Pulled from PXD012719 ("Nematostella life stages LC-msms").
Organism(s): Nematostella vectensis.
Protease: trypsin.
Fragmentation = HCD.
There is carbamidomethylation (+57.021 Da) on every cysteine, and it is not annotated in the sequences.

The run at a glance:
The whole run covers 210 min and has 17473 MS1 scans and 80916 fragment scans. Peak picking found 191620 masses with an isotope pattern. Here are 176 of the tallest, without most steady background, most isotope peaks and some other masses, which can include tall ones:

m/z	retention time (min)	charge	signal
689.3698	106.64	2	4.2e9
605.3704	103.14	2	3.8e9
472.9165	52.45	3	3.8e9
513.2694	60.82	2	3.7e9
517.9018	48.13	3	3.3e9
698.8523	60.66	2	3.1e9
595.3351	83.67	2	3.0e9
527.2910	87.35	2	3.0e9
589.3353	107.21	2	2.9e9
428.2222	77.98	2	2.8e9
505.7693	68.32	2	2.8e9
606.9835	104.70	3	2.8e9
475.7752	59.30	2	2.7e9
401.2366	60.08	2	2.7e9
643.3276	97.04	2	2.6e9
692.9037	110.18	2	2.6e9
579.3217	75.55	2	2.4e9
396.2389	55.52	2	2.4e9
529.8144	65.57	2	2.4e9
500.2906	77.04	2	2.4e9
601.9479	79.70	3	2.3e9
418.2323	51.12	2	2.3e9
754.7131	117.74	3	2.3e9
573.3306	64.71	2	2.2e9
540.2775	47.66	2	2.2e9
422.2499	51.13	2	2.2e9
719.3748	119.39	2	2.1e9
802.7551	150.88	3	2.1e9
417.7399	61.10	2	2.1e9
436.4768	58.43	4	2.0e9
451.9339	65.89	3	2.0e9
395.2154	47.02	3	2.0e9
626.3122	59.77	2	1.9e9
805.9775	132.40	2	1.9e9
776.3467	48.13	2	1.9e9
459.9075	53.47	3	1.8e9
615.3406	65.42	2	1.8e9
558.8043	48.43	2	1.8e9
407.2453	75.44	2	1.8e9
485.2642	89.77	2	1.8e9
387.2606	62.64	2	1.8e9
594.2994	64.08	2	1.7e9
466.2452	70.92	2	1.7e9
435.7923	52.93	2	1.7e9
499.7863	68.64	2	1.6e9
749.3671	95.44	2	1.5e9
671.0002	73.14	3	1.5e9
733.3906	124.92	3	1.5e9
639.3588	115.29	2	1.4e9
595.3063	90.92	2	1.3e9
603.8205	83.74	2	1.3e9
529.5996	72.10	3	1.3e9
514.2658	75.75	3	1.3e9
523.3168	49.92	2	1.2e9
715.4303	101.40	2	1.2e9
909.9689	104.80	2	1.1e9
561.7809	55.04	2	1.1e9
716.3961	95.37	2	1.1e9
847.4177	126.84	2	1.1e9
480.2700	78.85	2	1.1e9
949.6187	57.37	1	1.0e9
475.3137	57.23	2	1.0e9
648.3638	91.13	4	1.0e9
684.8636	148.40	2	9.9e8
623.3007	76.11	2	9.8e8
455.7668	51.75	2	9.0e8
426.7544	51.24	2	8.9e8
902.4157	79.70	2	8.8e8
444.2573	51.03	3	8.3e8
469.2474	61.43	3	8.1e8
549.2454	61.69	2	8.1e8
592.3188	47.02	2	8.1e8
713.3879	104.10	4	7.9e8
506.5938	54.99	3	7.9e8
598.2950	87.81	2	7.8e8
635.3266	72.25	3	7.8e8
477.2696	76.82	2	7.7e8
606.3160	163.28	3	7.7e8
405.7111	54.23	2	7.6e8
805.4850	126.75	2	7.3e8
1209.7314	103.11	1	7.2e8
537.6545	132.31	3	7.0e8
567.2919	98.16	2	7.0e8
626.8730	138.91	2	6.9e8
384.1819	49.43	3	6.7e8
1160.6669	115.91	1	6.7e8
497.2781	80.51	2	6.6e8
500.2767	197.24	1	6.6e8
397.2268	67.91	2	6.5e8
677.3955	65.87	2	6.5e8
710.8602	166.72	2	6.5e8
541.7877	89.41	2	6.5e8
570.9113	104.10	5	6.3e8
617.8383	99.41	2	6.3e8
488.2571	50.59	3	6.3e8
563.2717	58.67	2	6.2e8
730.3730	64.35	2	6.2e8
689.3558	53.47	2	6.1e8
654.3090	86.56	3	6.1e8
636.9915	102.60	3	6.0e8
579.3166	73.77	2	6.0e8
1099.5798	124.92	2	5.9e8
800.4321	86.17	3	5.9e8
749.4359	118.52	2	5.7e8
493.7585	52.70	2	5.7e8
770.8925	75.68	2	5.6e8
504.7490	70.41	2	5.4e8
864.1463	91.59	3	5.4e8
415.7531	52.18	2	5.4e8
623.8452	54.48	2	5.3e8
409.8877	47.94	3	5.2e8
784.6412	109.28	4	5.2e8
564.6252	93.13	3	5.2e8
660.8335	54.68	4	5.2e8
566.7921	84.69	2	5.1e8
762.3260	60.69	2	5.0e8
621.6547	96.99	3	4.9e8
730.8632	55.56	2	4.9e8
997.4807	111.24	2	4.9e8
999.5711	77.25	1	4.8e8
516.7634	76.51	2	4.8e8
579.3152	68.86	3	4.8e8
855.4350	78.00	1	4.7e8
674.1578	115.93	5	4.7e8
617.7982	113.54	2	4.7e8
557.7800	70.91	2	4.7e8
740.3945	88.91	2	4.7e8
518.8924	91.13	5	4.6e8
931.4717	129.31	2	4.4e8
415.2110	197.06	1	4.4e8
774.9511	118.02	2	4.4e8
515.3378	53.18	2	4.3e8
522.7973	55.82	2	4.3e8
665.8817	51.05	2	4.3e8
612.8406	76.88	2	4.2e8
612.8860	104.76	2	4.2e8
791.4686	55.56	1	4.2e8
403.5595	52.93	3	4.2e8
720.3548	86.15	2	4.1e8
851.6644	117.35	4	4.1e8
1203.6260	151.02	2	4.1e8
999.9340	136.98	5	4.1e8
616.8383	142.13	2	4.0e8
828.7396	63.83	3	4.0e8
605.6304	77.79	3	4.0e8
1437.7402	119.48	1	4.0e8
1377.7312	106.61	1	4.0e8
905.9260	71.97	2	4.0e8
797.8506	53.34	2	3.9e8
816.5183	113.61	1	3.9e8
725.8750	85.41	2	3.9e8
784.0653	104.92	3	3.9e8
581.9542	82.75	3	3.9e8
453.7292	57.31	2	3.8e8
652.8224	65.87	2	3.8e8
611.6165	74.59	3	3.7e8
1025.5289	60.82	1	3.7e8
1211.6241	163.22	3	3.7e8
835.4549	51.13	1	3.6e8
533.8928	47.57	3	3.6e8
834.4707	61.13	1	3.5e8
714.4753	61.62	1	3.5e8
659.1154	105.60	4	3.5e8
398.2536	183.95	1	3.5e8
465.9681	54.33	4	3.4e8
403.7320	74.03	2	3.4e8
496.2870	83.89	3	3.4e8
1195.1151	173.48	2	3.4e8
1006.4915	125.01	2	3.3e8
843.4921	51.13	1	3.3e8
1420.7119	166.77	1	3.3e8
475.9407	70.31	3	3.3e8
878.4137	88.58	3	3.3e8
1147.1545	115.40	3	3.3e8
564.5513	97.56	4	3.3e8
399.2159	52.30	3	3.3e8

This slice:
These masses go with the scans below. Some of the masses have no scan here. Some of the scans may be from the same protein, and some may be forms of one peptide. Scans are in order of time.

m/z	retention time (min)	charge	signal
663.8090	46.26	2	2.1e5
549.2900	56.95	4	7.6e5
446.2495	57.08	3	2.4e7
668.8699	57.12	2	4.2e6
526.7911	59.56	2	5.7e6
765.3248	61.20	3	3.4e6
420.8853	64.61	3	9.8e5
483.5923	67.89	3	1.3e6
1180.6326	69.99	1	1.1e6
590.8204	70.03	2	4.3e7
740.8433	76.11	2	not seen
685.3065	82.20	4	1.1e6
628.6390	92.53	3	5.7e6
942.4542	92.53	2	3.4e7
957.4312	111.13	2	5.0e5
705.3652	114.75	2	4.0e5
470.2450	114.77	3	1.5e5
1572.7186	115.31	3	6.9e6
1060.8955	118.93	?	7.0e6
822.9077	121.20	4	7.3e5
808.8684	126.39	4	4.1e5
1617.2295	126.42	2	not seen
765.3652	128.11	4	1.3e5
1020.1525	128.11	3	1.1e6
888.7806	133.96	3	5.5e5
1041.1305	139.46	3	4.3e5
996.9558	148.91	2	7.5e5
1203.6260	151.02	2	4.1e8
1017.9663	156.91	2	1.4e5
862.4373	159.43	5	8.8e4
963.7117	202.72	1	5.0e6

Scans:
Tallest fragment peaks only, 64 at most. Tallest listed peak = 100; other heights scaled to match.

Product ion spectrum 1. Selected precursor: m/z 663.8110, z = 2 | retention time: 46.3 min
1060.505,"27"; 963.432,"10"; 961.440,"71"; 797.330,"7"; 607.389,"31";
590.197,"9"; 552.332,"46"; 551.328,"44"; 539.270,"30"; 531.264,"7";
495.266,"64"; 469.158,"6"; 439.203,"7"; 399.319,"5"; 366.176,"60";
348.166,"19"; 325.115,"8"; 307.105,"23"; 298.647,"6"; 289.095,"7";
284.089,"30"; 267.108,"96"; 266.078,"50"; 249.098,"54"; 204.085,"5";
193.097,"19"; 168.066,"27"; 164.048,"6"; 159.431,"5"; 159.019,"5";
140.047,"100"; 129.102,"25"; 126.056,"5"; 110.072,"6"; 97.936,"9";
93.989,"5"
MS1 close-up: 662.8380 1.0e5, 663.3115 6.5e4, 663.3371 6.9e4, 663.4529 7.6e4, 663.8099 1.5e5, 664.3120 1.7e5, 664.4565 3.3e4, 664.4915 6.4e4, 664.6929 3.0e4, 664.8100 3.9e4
Likeliest peptide: EHVPNSECNIK [60%]
From: Crk-like protein (NEMVEDRAFT_v1g233027, A7SCW1), if the peptide is right
Peak assignments:
immonium H: 110.072
y1-H2O: 129.102
b2-H2O: 249.098
b2: 267.108
b3-H2O: 348.166
b3: 366.176
y8: 961.440
y9: 1060.505

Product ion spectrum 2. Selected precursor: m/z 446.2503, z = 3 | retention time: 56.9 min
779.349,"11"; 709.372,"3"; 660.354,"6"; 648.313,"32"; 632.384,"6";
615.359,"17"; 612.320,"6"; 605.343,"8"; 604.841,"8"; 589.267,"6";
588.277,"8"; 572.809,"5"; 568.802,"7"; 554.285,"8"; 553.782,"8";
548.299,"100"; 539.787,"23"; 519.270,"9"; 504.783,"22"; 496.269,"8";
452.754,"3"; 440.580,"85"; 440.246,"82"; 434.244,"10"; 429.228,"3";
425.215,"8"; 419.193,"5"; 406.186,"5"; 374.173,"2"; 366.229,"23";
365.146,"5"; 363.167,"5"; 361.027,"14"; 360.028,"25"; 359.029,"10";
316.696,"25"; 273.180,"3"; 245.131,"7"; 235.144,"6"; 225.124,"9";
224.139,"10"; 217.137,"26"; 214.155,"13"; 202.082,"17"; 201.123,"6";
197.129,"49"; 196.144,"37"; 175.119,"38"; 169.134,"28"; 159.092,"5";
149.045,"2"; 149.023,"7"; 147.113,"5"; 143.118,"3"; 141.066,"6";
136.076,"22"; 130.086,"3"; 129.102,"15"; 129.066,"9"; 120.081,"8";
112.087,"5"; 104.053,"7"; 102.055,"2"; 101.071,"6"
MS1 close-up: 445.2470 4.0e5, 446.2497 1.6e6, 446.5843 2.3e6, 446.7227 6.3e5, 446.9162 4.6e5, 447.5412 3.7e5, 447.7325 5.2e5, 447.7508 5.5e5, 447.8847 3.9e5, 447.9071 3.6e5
Likeliest peptide: QLSNYVSTLRR [99%]
From: Ferritin (NEMVEDRAFT_v1g123261, A7SM22)
Peak assignments:
a1: 101.071
immonium R-NH3: 112.087
immonium Y: 136.076
y1: 175.119
LS internal: 201.123
SN internal: 202.082
a2: 214.155
b2-H2O: 224.139
b2-NH3: 225.124
y4^2+: 273.180
y5^2+: 316.696
SNY internal: 365.146
y6^2+: 366.229
b4-H2O: 425.215
precursor-H2O^3+: 440.246
precursor-H2O^3+ 13C: 440.580
y8-NH3^2+: 496.269
y8^2+: 504.783
y9-NH3^2+: 539.787
y9^2+: 548.299
b10-H2O^2+: 572.809
b5-H2O: 588.277
b5-NH3: 589.267
y10^2+: 604.841
y10^2+ 13C: 605.343
y5-NH3: 615.359
y5: 632.384

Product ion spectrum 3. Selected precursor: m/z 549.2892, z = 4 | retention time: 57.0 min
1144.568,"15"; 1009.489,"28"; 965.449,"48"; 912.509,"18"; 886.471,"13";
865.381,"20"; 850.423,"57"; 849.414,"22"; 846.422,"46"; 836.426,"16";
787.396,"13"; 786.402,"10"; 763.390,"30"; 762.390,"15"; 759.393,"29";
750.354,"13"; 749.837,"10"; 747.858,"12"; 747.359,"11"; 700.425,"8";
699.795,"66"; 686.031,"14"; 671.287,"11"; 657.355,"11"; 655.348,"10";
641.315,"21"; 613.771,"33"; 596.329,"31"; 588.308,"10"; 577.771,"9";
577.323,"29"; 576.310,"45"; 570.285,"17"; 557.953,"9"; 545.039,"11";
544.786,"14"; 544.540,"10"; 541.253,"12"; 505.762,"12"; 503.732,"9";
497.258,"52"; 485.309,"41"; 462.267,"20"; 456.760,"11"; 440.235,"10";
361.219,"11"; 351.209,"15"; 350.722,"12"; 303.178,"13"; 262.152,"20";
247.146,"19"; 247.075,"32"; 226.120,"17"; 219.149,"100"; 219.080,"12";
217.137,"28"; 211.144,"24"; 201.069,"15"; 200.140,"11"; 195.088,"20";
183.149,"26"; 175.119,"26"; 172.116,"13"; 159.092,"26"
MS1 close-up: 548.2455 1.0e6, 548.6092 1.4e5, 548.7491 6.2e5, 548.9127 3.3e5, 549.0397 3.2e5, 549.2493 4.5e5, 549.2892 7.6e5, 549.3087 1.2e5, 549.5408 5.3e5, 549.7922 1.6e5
Likeliest peptide: HGWERPGWFKPDSKPQLK isolated at M+1 [65%]
From: Sarcosine dehydrogenase, mitochondrial (NEMVEDRAFT_v1g174872, A7SVT6), if the peptide is right
Peak assignments:
immonium W: 159.092
b2: 195.088
y6^2+: 350.722
y8^2+: 456.760
y4: 485.309
b8^2+: 503.732
precursor-H2O^4+: 544.540
precursor-NH3^4+: 544.786
precursor-NH3^4+ 13C: 545.039
b14^3+: 570.285
b10^2+: 641.315
y17^3+: 686.031
y6: 700.425
b12^2+: 747.359
b12^2+ 13C: 747.858
b14-NH3^2+: 846.422
y8: 912.509

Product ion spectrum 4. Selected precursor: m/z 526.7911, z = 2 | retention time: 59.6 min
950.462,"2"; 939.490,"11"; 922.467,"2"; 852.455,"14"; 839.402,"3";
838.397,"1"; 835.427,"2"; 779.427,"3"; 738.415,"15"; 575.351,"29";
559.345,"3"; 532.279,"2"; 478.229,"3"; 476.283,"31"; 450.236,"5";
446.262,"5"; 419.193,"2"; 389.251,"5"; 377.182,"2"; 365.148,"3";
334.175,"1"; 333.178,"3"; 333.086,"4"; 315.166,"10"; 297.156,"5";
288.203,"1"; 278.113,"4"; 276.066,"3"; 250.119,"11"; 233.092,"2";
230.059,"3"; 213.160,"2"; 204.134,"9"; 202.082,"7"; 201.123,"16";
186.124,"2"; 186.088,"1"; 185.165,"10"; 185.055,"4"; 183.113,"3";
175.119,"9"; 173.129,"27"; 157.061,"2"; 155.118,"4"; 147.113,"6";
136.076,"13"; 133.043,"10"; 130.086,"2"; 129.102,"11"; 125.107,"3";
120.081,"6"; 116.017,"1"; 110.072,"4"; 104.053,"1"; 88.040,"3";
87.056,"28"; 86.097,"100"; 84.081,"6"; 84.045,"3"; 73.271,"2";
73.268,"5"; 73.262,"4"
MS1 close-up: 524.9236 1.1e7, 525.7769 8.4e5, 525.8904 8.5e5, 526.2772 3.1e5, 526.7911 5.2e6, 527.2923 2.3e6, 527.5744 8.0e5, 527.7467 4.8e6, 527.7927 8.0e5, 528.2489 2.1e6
Likeliest peptide: LSNYVSTLR [99%]
From: Ferritin (NEMVEDRAFT_v1g123261, A7SM22)
Peak assignments:
immonium L/I: 86.097
immonium N: 87.056
immonium Y: 136.076
a2: 173.129
y1: 175.119
b2-H2O: 183.113
b2: 201.123
SN internal: 202.082
NY-CO internal: 250.119
NY internal: 278.113
y2: 288.203
b3-H2O: 297.156
b3: 315.166
SNY internal: 365.148
NYV internal: 377.182
y3: 389.251
a4: 450.236
y4: 476.283
b4: 478.229
y5: 575.351
y6: 738.415
y7-NH3: 835.427
y7: 852.455
y8-NH3: 922.467
y8: 939.490

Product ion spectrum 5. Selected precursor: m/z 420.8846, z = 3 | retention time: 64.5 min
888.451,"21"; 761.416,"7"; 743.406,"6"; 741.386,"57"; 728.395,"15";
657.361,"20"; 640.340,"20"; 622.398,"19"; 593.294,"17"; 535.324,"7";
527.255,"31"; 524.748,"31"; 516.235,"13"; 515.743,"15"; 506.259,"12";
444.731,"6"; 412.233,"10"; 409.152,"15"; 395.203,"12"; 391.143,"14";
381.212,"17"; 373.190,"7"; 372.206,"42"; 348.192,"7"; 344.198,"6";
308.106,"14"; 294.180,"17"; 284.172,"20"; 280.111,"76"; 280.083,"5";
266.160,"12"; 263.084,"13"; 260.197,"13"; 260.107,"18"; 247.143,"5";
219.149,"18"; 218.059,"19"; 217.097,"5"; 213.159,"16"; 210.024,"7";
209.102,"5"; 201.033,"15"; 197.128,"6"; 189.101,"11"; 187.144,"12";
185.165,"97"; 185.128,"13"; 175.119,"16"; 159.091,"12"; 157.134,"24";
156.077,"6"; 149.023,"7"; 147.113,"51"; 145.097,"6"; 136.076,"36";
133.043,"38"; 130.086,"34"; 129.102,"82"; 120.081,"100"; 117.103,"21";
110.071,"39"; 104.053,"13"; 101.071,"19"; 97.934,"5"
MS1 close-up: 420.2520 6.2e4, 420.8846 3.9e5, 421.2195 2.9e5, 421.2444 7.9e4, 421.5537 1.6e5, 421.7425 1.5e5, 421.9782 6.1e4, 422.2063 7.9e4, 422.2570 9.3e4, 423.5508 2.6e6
Likeliest peptide: LVCFTLDQHK [99%]
From: Sarcosine dehydrogenase, mitochondrial (NEMVEDRAFT_v1g174872, A7SVT6)
Peak assignments:
immonium Q: 101.071
immonium H: 110.071
immonium F: 120.081
y1-H2O: 129.102
y1-NH3: 130.086
immonium C(cam): 133.043
y1: 147.113
a2: 185.165
b2: 213.159
VC internal: 260.107
y2-H2O: 266.160
CF-CO internal: 280.111
y2: 284.172
CF internal: 308.106
b3: 373.190
CFT-H2O internal: 391.143
y3-NH3: 395.203
CFT internal: 409.152
y3: 412.233
y7^2+: 444.731
y8-H2O^2+: 515.743
y8-NH3^2+: 516.235
y8^2+: 524.748
y4: 527.255
y5: 640.340
y6: 741.386
y7: 888.451

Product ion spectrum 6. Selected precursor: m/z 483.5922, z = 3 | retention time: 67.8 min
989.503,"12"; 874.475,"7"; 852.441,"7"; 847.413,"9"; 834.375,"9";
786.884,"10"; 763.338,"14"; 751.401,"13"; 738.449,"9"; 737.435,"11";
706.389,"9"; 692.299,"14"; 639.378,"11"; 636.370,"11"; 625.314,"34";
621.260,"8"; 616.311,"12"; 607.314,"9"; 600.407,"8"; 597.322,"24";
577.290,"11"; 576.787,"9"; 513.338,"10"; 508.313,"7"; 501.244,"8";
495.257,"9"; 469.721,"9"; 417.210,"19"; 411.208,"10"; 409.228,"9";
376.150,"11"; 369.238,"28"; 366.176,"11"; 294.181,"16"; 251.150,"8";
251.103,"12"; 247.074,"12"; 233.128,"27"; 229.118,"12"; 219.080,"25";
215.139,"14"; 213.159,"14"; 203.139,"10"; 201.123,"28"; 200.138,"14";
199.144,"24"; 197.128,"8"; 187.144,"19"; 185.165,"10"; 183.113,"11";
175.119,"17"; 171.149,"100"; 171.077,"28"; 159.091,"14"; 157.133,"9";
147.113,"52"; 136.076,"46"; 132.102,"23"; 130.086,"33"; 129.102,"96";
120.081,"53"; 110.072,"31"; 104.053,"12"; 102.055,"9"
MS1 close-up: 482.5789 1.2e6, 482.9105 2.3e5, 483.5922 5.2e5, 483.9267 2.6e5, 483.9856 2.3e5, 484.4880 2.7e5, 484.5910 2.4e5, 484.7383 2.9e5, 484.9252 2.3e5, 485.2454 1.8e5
Likeliest peptide: VVPYDHTQLTFK isolated at M+1 [99%]
From: Crk-like protein (NEMVEDRAFT_v1g233027, A7SCW1)
Peak assignments:
immonium H: 110.072
immonium F: 120.081
y1-H2O: 129.102
y1-NH3: 130.086
immonium Y: 136.076
y1: 147.113
a2: 171.149
b2: 199.144
y2: 294.181
PYD internal: 376.150
y10^3+: 417.210
y8^2+: 495.257
y4: 508.313
y9^2+: 576.787
y9^2+ 13C: 577.290
y10-H2O^2+: 616.311
y10^2+: 625.314
y5: 636.370
y7: 874.475
y8: 989.503

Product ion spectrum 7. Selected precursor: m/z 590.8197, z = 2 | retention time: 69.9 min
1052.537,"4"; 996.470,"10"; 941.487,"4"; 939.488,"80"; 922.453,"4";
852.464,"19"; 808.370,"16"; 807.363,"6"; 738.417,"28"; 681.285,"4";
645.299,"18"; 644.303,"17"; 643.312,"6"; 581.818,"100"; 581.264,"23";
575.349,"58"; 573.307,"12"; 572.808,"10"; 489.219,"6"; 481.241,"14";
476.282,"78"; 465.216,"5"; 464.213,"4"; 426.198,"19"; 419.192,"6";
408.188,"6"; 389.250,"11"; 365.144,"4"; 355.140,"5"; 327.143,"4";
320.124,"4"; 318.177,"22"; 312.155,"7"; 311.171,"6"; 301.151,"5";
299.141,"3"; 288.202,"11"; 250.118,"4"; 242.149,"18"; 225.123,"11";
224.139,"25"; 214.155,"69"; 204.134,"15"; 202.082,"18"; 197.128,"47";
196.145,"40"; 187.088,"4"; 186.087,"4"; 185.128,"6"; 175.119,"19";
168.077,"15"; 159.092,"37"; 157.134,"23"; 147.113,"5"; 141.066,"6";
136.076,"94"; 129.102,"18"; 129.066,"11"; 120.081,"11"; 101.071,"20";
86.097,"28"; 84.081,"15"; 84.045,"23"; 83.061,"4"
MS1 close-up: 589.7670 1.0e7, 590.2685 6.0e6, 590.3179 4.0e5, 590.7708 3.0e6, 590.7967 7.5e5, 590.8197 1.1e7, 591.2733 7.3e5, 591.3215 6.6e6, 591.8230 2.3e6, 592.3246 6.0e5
Relative to scan 4, the neutral mass is about 128.06 Da heavier. Recurring here: that scan's y1, y2, y3, y4, y5, y6, y7 and y8.
Likeliest peptide: QLSNYVSTLR [99%]
From: Ferritin (NEMVEDRAFT_v1g123261, A7SM22)
Peak assignments:
immonium Q-NH3: 84.045
immonium L/I: 86.097
a1: 101.071
immonium Y: 136.076
y1: 175.119
SN internal: 202.082
a2: 214.155
b2-H2O: 224.139
b2-NH3: 225.123
b2: 242.149
y2: 288.202
b3-H2O: 311.171
b3-NH3: 312.155
SNY internal: 365.144
y3: 389.250
b4-NH3: 426.198
SNYV internal: 464.213
y4: 476.282
y5: 575.349
precursor-H2O^2+: 581.818
y6: 738.417
y7: 852.464
y8-NH3: 922.453
y8: 939.488

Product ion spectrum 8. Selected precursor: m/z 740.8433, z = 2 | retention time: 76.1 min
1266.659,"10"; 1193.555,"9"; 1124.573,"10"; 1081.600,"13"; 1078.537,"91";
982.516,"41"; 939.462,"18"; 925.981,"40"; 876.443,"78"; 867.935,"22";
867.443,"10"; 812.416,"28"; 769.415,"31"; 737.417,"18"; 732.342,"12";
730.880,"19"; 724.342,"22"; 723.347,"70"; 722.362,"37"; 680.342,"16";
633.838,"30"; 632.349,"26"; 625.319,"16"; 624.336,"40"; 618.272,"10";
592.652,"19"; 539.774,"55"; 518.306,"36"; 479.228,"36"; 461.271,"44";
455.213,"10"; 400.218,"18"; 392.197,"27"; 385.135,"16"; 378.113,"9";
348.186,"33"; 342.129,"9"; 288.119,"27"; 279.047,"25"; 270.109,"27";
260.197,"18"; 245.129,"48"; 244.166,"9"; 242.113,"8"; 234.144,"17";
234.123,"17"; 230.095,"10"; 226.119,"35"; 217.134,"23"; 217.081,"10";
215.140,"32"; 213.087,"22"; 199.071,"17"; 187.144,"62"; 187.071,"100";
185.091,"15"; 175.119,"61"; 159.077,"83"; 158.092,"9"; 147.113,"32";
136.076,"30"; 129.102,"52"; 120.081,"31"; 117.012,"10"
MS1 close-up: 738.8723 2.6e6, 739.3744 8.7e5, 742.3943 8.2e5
Likeliest peptide: DATDPDELYINSK [99%]
From: DNA-directed RNA polymerases I and III subunit RPAC1 (NEMVEDRAFT_v1g122262, A7SL38)
Peak assignments:
y1-H2O: 129.102
immonium Y: 136.076
y1: 147.113
a2: 159.077
b2: 187.071
y2: 234.144
b3-H2O: 270.109
b3: 288.119
PDE internal: 342.129
y3: 348.186
b4-H2O: 385.135
PDEL internal: 455.213
y4: 461.271
y9^2+: 539.774
PDELY internal: 618.272
y5: 624.336
y6: 737.417
y9: 1078.537
y10: 1193.555

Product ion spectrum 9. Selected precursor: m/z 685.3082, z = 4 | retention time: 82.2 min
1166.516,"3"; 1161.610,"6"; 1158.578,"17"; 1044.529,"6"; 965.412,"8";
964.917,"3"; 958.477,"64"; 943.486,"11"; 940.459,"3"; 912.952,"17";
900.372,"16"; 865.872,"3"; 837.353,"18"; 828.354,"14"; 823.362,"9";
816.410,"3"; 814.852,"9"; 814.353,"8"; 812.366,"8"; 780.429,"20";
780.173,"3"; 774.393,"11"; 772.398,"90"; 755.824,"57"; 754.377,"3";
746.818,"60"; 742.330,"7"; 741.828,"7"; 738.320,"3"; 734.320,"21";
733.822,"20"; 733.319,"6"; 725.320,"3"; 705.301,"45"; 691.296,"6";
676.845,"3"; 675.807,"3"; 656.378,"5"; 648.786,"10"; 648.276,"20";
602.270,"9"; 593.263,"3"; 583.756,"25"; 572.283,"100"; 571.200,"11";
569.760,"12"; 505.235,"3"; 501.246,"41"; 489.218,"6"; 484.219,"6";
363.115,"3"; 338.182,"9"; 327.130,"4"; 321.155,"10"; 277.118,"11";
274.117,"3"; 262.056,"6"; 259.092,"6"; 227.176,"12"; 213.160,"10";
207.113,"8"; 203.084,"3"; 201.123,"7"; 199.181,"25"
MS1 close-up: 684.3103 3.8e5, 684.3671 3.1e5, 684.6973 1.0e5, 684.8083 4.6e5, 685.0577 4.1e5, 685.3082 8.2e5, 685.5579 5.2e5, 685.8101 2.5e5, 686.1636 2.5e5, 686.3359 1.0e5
Likeliest peptide: not identified

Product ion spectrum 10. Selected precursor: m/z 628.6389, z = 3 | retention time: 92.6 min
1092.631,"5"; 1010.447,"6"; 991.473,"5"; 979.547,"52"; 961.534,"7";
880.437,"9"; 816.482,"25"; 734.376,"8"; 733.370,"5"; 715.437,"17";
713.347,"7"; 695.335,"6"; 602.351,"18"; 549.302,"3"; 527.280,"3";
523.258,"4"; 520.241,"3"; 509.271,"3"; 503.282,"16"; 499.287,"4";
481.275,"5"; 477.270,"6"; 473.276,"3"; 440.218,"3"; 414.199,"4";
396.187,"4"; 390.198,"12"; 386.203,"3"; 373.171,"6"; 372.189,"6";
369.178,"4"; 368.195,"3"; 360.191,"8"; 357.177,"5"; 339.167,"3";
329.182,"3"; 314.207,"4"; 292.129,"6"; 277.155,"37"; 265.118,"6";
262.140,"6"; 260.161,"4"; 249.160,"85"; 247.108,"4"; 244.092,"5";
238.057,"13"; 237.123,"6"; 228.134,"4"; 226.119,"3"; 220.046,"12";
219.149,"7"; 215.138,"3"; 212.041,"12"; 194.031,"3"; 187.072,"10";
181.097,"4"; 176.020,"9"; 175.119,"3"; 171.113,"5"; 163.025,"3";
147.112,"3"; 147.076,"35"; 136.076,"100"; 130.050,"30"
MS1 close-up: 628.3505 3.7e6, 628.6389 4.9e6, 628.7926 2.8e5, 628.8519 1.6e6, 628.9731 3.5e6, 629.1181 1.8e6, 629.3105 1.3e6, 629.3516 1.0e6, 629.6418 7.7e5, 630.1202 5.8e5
Likeliest peptide: LGGEGLGEYQFDKETLQ [99%]
From: Ferritin (NEMVEDRAFT_v1g123261, A7SM22)
Peak assignments:
y1-NH3: 130.050
immonium Y: 136.076
y1: 147.076
b2: 171.113
b3: 228.134
GGE internal: 244.092
y2: 260.161
a4: 329.182
b4-H2O: 339.167
b4: 357.177
DKE internal: 373.171
a5: 386.203
b5-H2O: 396.187
b5: 414.199
a6: 499.287
b6-H2O: 509.271
FDKE internal: 520.241
b6: 527.280
b8-H2O: 695.335
b8: 713.347
y6: 733.370
y7: 880.437
y8-NH3: 991.473

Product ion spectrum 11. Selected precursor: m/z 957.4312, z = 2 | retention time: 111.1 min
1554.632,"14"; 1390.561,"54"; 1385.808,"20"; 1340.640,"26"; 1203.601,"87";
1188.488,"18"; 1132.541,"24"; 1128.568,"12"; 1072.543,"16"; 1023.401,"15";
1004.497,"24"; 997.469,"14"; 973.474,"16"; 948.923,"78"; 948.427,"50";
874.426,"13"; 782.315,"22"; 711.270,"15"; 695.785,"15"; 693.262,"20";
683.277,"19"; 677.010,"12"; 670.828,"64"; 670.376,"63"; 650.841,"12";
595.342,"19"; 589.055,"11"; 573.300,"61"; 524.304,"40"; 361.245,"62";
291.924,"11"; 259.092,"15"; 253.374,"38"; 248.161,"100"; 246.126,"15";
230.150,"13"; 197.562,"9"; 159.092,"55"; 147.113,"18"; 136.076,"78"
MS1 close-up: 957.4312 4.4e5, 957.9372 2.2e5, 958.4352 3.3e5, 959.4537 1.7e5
Likeliest peptide: EEWEHAQMFMAYLTK [99%]
From: Ferritin (NEMVEDRAFT_v1g123261, A7SM22)
Peak assignments:
immonium Y: 136.076
y1: 147.113
immonium W: 159.092
y2-H2O: 230.150
y2: 248.161
b2: 259.092
y3: 361.245
y4: 524.304
y5: 595.342
y11^2+: 670.828
a5: 683.277
b5-H2O: 693.262
b11^2+: 695.785
b5: 711.270
b6: 782.315
precursor-H2O^2+: 948.427
precursor-NH3^2+: 948.923
y8: 1004.497
b8-H2O: 1023.401
y9: 1132.541
b9: 1188.488
y10: 1203.601
y11: 1340.640
b11: 1390.561

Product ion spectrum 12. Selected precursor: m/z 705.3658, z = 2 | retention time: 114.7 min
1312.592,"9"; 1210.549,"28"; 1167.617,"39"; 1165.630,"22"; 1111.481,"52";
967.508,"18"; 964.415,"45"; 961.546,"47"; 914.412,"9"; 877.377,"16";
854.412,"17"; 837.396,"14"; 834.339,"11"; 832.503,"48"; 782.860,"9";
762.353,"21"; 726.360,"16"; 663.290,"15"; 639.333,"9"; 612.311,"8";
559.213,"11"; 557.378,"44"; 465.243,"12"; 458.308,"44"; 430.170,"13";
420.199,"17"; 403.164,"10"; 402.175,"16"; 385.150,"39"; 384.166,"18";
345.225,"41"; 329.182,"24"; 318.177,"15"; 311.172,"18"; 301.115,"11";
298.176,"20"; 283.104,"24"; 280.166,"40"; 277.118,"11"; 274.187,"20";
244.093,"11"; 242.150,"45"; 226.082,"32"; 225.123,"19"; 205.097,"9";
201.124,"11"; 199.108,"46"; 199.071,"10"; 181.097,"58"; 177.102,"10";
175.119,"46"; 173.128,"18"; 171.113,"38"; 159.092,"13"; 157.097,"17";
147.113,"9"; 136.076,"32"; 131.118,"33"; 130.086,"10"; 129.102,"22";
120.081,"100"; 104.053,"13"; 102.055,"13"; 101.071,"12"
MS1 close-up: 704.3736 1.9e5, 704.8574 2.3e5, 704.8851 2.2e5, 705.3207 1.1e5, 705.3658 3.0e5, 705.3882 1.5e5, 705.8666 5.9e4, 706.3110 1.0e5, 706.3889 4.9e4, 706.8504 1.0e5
Likeliest peptide: ENGFEQFVLAVR isolated at M+1 [99%]
From: Caspase recruitment domain-containing protein (NEMVEDRAFT_v1g203090, A7RWA1)
Peak assignments:
immonium Q: 101.071
a1: 102.055
immonium F: 120.081
y1: 175.119
b2-H2O: 226.082
b2: 244.093
y2: 274.187
b3-H2O: 283.104
b3: 301.115
y3: 345.225
b4-H2O: 430.170
y4: 458.308
y5: 557.378
b5-H2O: 559.213
y7: 832.503
b7-H2O: 834.339
y8: 961.546
y10: 1165.630

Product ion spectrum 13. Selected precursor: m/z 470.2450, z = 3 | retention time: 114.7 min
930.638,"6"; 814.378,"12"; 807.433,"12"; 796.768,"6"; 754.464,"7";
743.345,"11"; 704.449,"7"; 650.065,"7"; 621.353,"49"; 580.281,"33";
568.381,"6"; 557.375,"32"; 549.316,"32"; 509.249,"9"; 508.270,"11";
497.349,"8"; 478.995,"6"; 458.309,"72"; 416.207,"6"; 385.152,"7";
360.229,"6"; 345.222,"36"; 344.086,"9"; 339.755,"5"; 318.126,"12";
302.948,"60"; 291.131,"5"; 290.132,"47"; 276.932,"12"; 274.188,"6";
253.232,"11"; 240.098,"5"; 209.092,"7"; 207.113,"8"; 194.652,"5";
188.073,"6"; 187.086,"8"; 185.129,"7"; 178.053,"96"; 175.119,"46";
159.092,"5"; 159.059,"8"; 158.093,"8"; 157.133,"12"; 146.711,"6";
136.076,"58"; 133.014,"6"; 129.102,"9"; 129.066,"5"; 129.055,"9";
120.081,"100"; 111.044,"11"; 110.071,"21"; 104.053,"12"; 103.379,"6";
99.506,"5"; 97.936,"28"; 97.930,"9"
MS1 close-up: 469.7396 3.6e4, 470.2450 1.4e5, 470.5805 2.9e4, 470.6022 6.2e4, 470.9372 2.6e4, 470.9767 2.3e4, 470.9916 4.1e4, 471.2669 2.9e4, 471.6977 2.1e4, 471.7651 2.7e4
Likeliest peptide: ENGFEQFVLAVR [99%]
From: Caspase recruitment domain-containing protein (NEMVEDRAFT_v1g203090, A7RWA1)
Peak assignments:
immonium F: 120.081
y1-NH3: 158.093
y1: 175.119
y2: 274.188
y3: 345.222
FVL internal: 360.229
y4: 458.309
y5: 557.375
y6: 704.449

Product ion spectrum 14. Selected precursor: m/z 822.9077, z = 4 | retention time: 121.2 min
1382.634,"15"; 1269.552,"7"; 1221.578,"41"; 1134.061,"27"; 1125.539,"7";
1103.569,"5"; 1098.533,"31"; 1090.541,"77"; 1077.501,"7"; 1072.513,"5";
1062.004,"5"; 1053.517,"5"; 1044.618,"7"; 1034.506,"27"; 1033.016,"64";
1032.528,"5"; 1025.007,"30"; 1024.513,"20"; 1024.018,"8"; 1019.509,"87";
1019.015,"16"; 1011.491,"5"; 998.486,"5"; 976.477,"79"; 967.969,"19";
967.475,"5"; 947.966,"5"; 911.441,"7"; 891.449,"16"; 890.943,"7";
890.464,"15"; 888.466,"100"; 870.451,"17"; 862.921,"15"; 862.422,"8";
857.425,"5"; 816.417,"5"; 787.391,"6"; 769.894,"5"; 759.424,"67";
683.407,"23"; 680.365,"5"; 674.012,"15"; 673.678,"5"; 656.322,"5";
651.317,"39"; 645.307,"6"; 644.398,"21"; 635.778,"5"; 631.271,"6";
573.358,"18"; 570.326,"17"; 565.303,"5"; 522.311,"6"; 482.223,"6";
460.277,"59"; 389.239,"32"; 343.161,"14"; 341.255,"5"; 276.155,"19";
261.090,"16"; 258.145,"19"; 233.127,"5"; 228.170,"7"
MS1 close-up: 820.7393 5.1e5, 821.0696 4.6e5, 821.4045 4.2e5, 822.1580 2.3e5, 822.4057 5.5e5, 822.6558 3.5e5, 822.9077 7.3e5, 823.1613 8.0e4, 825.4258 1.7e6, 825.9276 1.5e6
Likeliest peptide: VKLNDIPTPCRDQWGNGLMAMEDALALEK isolated at M+3 [99%]
From: Ferritin (NEMVEDRAFT_v1g123261, A7SM22)
Peak assignments:
b2: 228.170
y2-H2O: 258.145
ME internal: 261.090
y2: 276.155
b3: 341.255
LND internal: 343.161
y3: 389.239
y4: 460.277
b5: 570.326
y5: 573.358
y6: 644.398
b17^3+: 651.317
b6: 683.407
y7: 759.424
b14^2+: 862.422
b14^2+ 13C: 862.921
y8-H2O: 870.451
y8: 888.466
b15^2+: 890.943
b15^2+ 13C: 891.449
b16^2+: 947.966
b17-H2O^2+: 967.475
b17-NH3^2+: 967.969
b17^2+: 976.477
y9: 1019.509
b18-H2O^2+: 1024.018
b18-NH3^2+: 1024.513
b18-NH3^2+ 13C: 1025.007
b18^2+: 1033.016
y10: 1090.541
b19^2+: 1098.533
b20-NH3^2+: 1125.539
b20^2+: 1134.061
y11: 1221.578

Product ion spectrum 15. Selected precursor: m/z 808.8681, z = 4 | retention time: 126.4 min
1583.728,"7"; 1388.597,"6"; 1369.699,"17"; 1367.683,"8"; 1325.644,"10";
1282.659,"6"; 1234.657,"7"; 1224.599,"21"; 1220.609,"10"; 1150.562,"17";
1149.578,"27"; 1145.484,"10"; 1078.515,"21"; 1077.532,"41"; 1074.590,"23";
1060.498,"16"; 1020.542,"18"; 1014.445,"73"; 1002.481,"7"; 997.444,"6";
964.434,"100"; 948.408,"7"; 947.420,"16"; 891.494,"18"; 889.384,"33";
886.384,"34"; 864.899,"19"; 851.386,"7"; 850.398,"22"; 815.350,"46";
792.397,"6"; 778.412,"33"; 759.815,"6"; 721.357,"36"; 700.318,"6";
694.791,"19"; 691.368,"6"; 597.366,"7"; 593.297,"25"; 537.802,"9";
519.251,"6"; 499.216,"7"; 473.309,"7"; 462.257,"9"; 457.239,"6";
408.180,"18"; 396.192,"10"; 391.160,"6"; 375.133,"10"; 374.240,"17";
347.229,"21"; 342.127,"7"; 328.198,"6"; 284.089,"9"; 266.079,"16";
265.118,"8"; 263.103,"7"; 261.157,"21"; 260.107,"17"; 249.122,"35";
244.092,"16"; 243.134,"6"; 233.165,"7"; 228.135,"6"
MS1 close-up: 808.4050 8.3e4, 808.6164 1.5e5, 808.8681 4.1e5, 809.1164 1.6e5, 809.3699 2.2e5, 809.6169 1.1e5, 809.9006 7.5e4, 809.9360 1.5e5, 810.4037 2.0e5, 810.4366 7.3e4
Likeliest peptide: KAQEENDAQMQDFIEETFLNEQMDSIK isolated at M+1 [99%]
From: Ferritin (NEMVEDRAFT_v1g123261, A7SM22)
Peak assignments:
LN internal: 228.135
IE internal: 243.134
EN internal: 244.092
TF internal: 249.122
QM internal: 260.107
DF internal: 263.103
b3: 328.198
y3: 347.229
MQD internal: 375.133
QDF internal: 391.160
b7^2+: 408.180
b4: 457.239
y4: 462.257
b9-NH3^2+: 499.216
y5: 593.297
b12^2+: 694.791
b6: 700.318
y6: 721.357
b13-NH3^2+: 759.815
b7: 815.350
y7: 850.398
b8: 886.384
b15^2+: 889.384
y8-NH3: 947.420
y8: 964.434
b9: 1014.445
y9-NH3: 1060.498
y9: 1077.532
b10: 1145.484
y10: 1224.599
y11: 1325.644
b12: 1388.597
y13: 1583.728

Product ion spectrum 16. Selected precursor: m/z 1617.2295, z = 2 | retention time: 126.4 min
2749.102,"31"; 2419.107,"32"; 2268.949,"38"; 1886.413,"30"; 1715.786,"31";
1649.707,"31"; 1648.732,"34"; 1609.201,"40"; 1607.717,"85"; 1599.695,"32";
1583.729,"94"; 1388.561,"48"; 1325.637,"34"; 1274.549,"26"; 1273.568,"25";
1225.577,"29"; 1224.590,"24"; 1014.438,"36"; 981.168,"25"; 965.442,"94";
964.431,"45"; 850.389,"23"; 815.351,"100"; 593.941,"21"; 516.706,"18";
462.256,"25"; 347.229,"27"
Likeliest peptide: KAQEENDAQMQDFIEETFLNEQMDSIK isolated at M+2 [90%]
From: Ferritin (NEMVEDRAFT_v1g123261, A7SM22)
Peak assignments:
y3: 347.229
y4: 462.256
b7: 815.351
y7: 850.389
y8: 964.431
y8 13C: 965.442
b9: 1014.438
y10: 1224.590
b11: 1273.568
y11: 1325.637
b12: 1388.561
y13: 1583.729
precursor-NH3^2+: 1607.717
b14: 1648.732

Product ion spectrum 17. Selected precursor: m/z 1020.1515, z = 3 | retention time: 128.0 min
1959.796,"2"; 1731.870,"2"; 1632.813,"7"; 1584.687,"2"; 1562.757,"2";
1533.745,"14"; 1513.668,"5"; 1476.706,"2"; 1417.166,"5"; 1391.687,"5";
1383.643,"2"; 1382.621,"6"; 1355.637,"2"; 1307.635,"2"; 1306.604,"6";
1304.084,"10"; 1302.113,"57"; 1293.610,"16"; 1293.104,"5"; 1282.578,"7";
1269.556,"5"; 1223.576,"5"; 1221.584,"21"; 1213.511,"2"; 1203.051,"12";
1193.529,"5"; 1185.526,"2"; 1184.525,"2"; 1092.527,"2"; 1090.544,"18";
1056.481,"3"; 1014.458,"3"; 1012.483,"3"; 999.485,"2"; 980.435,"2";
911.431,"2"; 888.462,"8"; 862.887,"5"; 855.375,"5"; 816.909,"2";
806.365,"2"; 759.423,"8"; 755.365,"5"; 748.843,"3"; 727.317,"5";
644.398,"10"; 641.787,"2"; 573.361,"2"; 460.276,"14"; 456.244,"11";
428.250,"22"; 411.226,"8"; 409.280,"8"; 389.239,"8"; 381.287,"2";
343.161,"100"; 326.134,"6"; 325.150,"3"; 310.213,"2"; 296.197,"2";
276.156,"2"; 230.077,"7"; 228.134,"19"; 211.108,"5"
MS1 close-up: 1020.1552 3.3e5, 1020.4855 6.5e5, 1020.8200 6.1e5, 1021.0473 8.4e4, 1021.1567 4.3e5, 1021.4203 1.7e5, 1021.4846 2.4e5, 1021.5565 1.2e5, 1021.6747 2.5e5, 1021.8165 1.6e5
Likeliest peptide: LNDIPTPCRDQWGNGLMAMEDALALEK [99%]
From: Ferritin (NEMVEDRAFT_v1g123261, A7SM22)
Peak assignments:
b2-NH3: 211.108
b2: 228.134
ND internal: 230.077
y2: 276.156
b3-H2O: 325.150
b3-NH3: 326.134
b3: 343.161
y3: 389.239
a4: 428.250
b4: 456.244
y4: 460.276
y5: 573.361
y6: 644.398
PTPCRD internal: 727.317
b12^2+: 748.843
y7: 759.423
b15^2+: 862.887
y8: 888.462
b8: 911.431
y10: 1090.544
y21^2+: 1203.051
y11: 1221.584
y23-H2O^2+: 1293.104
y23^2+: 1302.113
b25-NH3^2+: 1383.643
y13: 1391.687
y15: 1562.757

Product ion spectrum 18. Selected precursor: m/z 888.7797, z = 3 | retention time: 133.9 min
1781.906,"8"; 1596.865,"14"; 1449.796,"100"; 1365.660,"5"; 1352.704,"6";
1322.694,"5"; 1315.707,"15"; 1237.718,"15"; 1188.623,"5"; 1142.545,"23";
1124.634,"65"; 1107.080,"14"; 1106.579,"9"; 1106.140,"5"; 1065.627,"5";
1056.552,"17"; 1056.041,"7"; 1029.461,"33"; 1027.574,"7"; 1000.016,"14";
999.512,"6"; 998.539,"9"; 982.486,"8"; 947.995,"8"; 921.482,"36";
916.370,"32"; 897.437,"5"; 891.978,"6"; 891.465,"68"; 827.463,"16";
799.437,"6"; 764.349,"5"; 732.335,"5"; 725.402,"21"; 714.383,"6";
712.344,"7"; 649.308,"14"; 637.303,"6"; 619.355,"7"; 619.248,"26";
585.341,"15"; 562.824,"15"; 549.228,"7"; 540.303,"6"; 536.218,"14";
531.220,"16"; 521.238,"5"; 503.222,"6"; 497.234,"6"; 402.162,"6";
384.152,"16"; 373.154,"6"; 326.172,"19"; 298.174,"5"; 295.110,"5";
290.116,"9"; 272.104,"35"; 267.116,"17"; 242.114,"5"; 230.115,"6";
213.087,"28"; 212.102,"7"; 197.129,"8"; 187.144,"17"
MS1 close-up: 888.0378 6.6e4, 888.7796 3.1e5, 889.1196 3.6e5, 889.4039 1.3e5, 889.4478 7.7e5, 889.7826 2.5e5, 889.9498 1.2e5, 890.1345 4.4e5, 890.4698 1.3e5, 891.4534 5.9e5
Likeliest peptide: GTMYTIGDQTFPDLPSIIEFYKK [99%]
From: Crk-like protein (NEMVEDRAFT_v1g233027, A7SCW1)
Peak assignments:
b3-H2O: 272.104
b3: 290.116
LPS internal: 298.174
PDL internal: 326.172
GDQT internal: 402.162
b5-H2O: 536.218
PSIIE internal: 540.303
y9^2+: 562.824
y4: 585.341
y5: 714.383
y12^2+: 725.402
y6: 827.463
y17^2+: 999.512
y17^2+ 13C: 1000.016
y8: 1027.574
y19^2+: 1106.579
y19^2+ 13C: 1107.080
y9: 1124.634
y10: 1237.718
y12: 1449.796
y13: 1596.865

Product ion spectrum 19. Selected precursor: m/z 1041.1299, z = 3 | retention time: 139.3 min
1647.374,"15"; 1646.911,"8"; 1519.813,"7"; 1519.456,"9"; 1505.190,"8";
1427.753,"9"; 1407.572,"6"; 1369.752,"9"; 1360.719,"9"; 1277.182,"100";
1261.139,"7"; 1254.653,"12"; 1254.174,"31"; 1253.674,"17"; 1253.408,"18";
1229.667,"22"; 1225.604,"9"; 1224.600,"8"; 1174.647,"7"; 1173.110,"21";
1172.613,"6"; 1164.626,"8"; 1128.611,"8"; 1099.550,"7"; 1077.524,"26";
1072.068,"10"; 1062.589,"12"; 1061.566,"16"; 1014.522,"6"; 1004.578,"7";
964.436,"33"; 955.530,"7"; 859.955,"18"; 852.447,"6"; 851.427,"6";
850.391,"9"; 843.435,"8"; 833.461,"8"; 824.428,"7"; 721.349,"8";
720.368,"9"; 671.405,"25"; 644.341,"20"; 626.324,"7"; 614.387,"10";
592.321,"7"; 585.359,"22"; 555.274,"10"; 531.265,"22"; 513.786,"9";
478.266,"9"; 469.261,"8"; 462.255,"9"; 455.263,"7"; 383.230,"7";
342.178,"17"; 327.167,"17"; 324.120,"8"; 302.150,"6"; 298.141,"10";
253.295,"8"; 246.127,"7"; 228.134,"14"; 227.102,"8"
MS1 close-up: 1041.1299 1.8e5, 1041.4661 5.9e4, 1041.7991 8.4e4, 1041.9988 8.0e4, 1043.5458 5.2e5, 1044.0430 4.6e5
Likeliest peptide: AQEENDAQM[Oxidation]QDFIEETFLNEQMDSIK isolated at M+2 [55%]
From: Ferritin (NEMVEDRAFT_v1g123261, A7SM22), if the peptide is right
Peak assignments:
y4: 462.255
y6: 721.349
y7: 850.391
y8: 964.436
y9: 1077.524
y10: 1224.600
y10 13C: 1225.604

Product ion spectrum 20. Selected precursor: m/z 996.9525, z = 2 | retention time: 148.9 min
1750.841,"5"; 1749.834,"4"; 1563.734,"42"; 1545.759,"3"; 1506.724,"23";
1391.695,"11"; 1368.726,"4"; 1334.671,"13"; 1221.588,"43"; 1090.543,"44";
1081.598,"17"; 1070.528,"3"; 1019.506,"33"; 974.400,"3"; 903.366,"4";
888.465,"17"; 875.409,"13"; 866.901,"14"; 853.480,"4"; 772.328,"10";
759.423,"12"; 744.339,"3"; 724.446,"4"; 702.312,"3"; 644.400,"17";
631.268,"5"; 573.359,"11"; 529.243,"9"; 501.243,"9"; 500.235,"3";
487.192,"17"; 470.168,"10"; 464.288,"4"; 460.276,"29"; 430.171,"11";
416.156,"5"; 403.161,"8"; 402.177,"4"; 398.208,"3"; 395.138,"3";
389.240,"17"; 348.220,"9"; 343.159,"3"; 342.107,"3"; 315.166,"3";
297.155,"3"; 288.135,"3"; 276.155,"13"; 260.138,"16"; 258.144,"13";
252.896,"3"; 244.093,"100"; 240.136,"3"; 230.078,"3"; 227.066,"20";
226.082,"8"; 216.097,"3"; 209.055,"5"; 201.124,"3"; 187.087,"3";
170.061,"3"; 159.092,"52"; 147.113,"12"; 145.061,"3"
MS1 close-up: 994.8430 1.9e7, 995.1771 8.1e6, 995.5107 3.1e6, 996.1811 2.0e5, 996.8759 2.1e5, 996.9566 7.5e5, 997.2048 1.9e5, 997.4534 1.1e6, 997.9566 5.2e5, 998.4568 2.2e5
Relative to scan 17, this peptide measures about 1065.54 Da lighter. The peaks in common include scan 17's y4, y5, y6, y7, y8, y10, y11 and y13.
Likeliest peptide: DQWGN[Deamidated]GLMAMEDALALEK [99%]
From: Ferritin (NEMVEDRAFT_v1g123261, A7SM22)
Peak assignments:
y1: 147.113
immonium W: 159.092
a2: 216.097
b2-H2O: 226.082
b2-NH3: 227.066
GN[Deamidated]G internal: 230.078
b2: 244.093
y2-H2O: 258.144
y2: 276.155
GN[Deamidated]GL internal: 343.159
y3: 389.240
a3: 402.177
WGN[Deamidated]G internal: 416.156
b3: 430.171
y4: 460.276
b4-NH3: 470.168
b4: 487.192
y5: 573.359
y6: 644.400
y7: 759.423
b7: 772.328
y16-NH3^2+: 866.901
y16^2+: 875.409
y8: 888.465
b8: 903.366
b9: 974.400
y9: 1019.506
y10: 1090.543
y11: 1221.588
y12: 1334.671
y13: 1391.695
y14: 1506.724
y15: 1563.734
y16: 1749.834
y16 13C: 1750.841

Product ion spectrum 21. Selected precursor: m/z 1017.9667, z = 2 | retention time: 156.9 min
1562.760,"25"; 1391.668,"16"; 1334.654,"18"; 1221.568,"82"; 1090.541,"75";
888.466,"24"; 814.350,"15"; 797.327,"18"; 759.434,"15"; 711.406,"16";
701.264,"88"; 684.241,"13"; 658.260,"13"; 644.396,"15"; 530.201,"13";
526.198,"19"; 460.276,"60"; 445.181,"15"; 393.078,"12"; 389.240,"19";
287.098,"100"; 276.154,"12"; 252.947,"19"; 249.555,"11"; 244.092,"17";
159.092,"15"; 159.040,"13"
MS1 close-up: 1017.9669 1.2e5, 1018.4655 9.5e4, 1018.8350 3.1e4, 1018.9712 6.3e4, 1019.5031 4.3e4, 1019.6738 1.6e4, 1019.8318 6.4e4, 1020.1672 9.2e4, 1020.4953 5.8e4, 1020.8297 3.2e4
Compared with scan 20, this peptide measures about 42.03 Da heavier. The peaks in common include that scan's y4, y6, y7, y8, y10, y11, y12 and y13. Shifted by that mass: scan 20's b7 to 814.350.
Likeliest peptide: [Carbamyl]-DQWGNGLMAMEDALALEK [90%]
From: Ferritin (NEMVEDRAFT_v1g123261, A7SM22)
Peak assignments:
b1: 159.040
immonium W: 159.092
y2: 276.154
b2: 287.098
y3: 389.240
a3: 445.181
y4: 460.276
b4: 530.201
y6: 644.396
b6-NH3: 684.241
b6: 701.264
y7: 759.434
b7-NH3: 797.327
b7: 814.350
y8: 888.466
y10: 1090.541
y11: 1221.568
y12: 1334.654
y13: 1391.668
y15: 1562.760

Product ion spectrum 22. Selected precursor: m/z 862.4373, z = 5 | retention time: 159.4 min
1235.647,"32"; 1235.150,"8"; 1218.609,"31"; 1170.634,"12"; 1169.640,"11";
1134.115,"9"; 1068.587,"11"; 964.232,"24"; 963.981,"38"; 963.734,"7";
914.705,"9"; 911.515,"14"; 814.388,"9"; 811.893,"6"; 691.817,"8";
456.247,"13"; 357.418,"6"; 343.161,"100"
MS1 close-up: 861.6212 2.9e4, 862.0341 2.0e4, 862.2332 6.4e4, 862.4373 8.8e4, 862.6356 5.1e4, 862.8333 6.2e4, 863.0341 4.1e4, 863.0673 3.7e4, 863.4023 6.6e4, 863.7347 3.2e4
Likeliest peptide: LNDIPTPCRDQWGNGLMAMEDALALEKEILSSLQALHR isolated at M+2 [50%]; alternatively LNDIPTPCRDQWGN[Deamidated]GLMAMEDALALEKEILSSLQALHR isolated at M+1 [10%]
The extra dalton could be deamidation or an isotope peak.
From: Ferritin (NEMVEDRAFT_v1g123261, A7SM22), if the peptide is right
Peak assignments (best match):
b3: 343.161
b4: 456.247
y8: 911.515
y19^2+: 1068.587
y20^2+: 1134.115
y21^2+: 1169.640
y22^2+: 1235.150
y22^2+ 13C: 1235.647

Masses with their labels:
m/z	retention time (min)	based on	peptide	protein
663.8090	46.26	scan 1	EHVPNSECNIK (uncertain)	Crk-like protein (A7SCW1), if the peptide is right
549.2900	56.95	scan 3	HGWERPGWFKPDSKPQLK isolated at M+1 (uncertain)	Sarcosine dehydrogenase, mitochondrial (A7SVT6), if the peptide is right
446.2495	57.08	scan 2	QLSNYVSTLRR	Ferritin (A7SM22)
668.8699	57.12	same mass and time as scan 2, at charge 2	QLSNYVSTLRR	Ferritin (A7SM22)
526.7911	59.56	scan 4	LSNYVSTLR	Ferritin (A7SM22)
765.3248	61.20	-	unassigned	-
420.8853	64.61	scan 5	LVCFTLDQHK	Sarcosine dehydrogenase, mitochondrial (A7SVT6)
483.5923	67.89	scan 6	VVPYDHTQLTFK isolated at M+1	Crk-like protein (A7SCW1)
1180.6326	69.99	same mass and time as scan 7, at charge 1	QLSNYVSTLR	Ferritin (A7SM22)
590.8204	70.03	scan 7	QLSNYVSTLR	Ferritin (A7SM22)
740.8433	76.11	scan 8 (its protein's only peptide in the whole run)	DATDPDELYINSK	DNA-directed RNA polymerases I and III subunit RPAC1 (A7SL38) (rests on one peptide)
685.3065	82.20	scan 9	unassigned	-
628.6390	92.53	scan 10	LGGEGLGEYQFDKETLQ	Ferritin (A7SM22)
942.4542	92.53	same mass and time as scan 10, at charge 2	LGGEGLGEYQFDKETLQ	Ferritin (A7SM22)
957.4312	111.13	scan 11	EEWEHAQMFMAYLTK	Ferritin (A7SM22)
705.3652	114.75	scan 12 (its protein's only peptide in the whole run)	ENGFEQFVLAVR isolated at M+1	Caspase recruitment domain-containing protein (A7RWA1) (rests on one peptide)
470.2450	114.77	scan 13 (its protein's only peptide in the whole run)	ENGFEQFVLAVR	Caspase recruitment domain-containing protein (A7RWA1) (rests on one peptide)
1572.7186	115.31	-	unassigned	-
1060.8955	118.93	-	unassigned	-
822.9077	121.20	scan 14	VKLNDIPTPCRDQWGNGLMAMEDALALEK isolated at M+3	Ferritin (A7SM22)
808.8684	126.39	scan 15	KAQEENDAQMQDFIEETFLNEQMDSIK isolated at M+1	Ferritin (A7SM22)
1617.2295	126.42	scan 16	KAQEENDAQMQDFIEETFLNEQMDSIK isolated at M+2	Ferritin (A7SM22)
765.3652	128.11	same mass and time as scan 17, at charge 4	LNDIPTPCRDQWGNGLMAMEDALALEK	Ferritin (A7SM22)
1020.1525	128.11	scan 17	LNDIPTPCRDQWGNGLMAMEDALALEK	Ferritin (A7SM22)
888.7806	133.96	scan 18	GTMYTIGDQTFPDLPSIIEFYKK	Crk-like protein (A7SCW1)
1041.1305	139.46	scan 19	AQEENDAQM[Oxidation]QDFIEETFLNEQMDSIK isolated at M+2 (uncertain)	Ferritin (A7SM22), if the peptide is right
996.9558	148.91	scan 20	DQWGN[Deamidated]GLMAMEDALALEK	Ferritin (A7SM22)
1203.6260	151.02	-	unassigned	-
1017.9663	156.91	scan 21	[Carbamyl]-DQWGNGLMAMEDALALEK	Ferritin (A7SM22)
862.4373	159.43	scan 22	LNDIPTPCRDQWGNGLMAMEDALALEKEILSSLQALHR isolated at M+2 (only a guess)	Ferritin (A7SM22), if the peptide is right
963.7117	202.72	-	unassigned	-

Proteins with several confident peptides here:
- Scans 2, 4, 7, 10, 11, 14, 15, 16, 17, 20 and 21: 9 peptides of Ferritin (NEMVEDRAFT_v1g123261, A7SM22). These scans cover residues 49-63, 68-96 and 108-162 of its 162 residues. Scans 19 and 22 may belong here too.
- Scans 6 and 18: 2 peptides of Crk-like protein (NEMVEDRAFT_v1g233027, A7SCW1). These scans cover residues 62-84 and 217-228 of its 275 residues. Scan 1 may belong here too.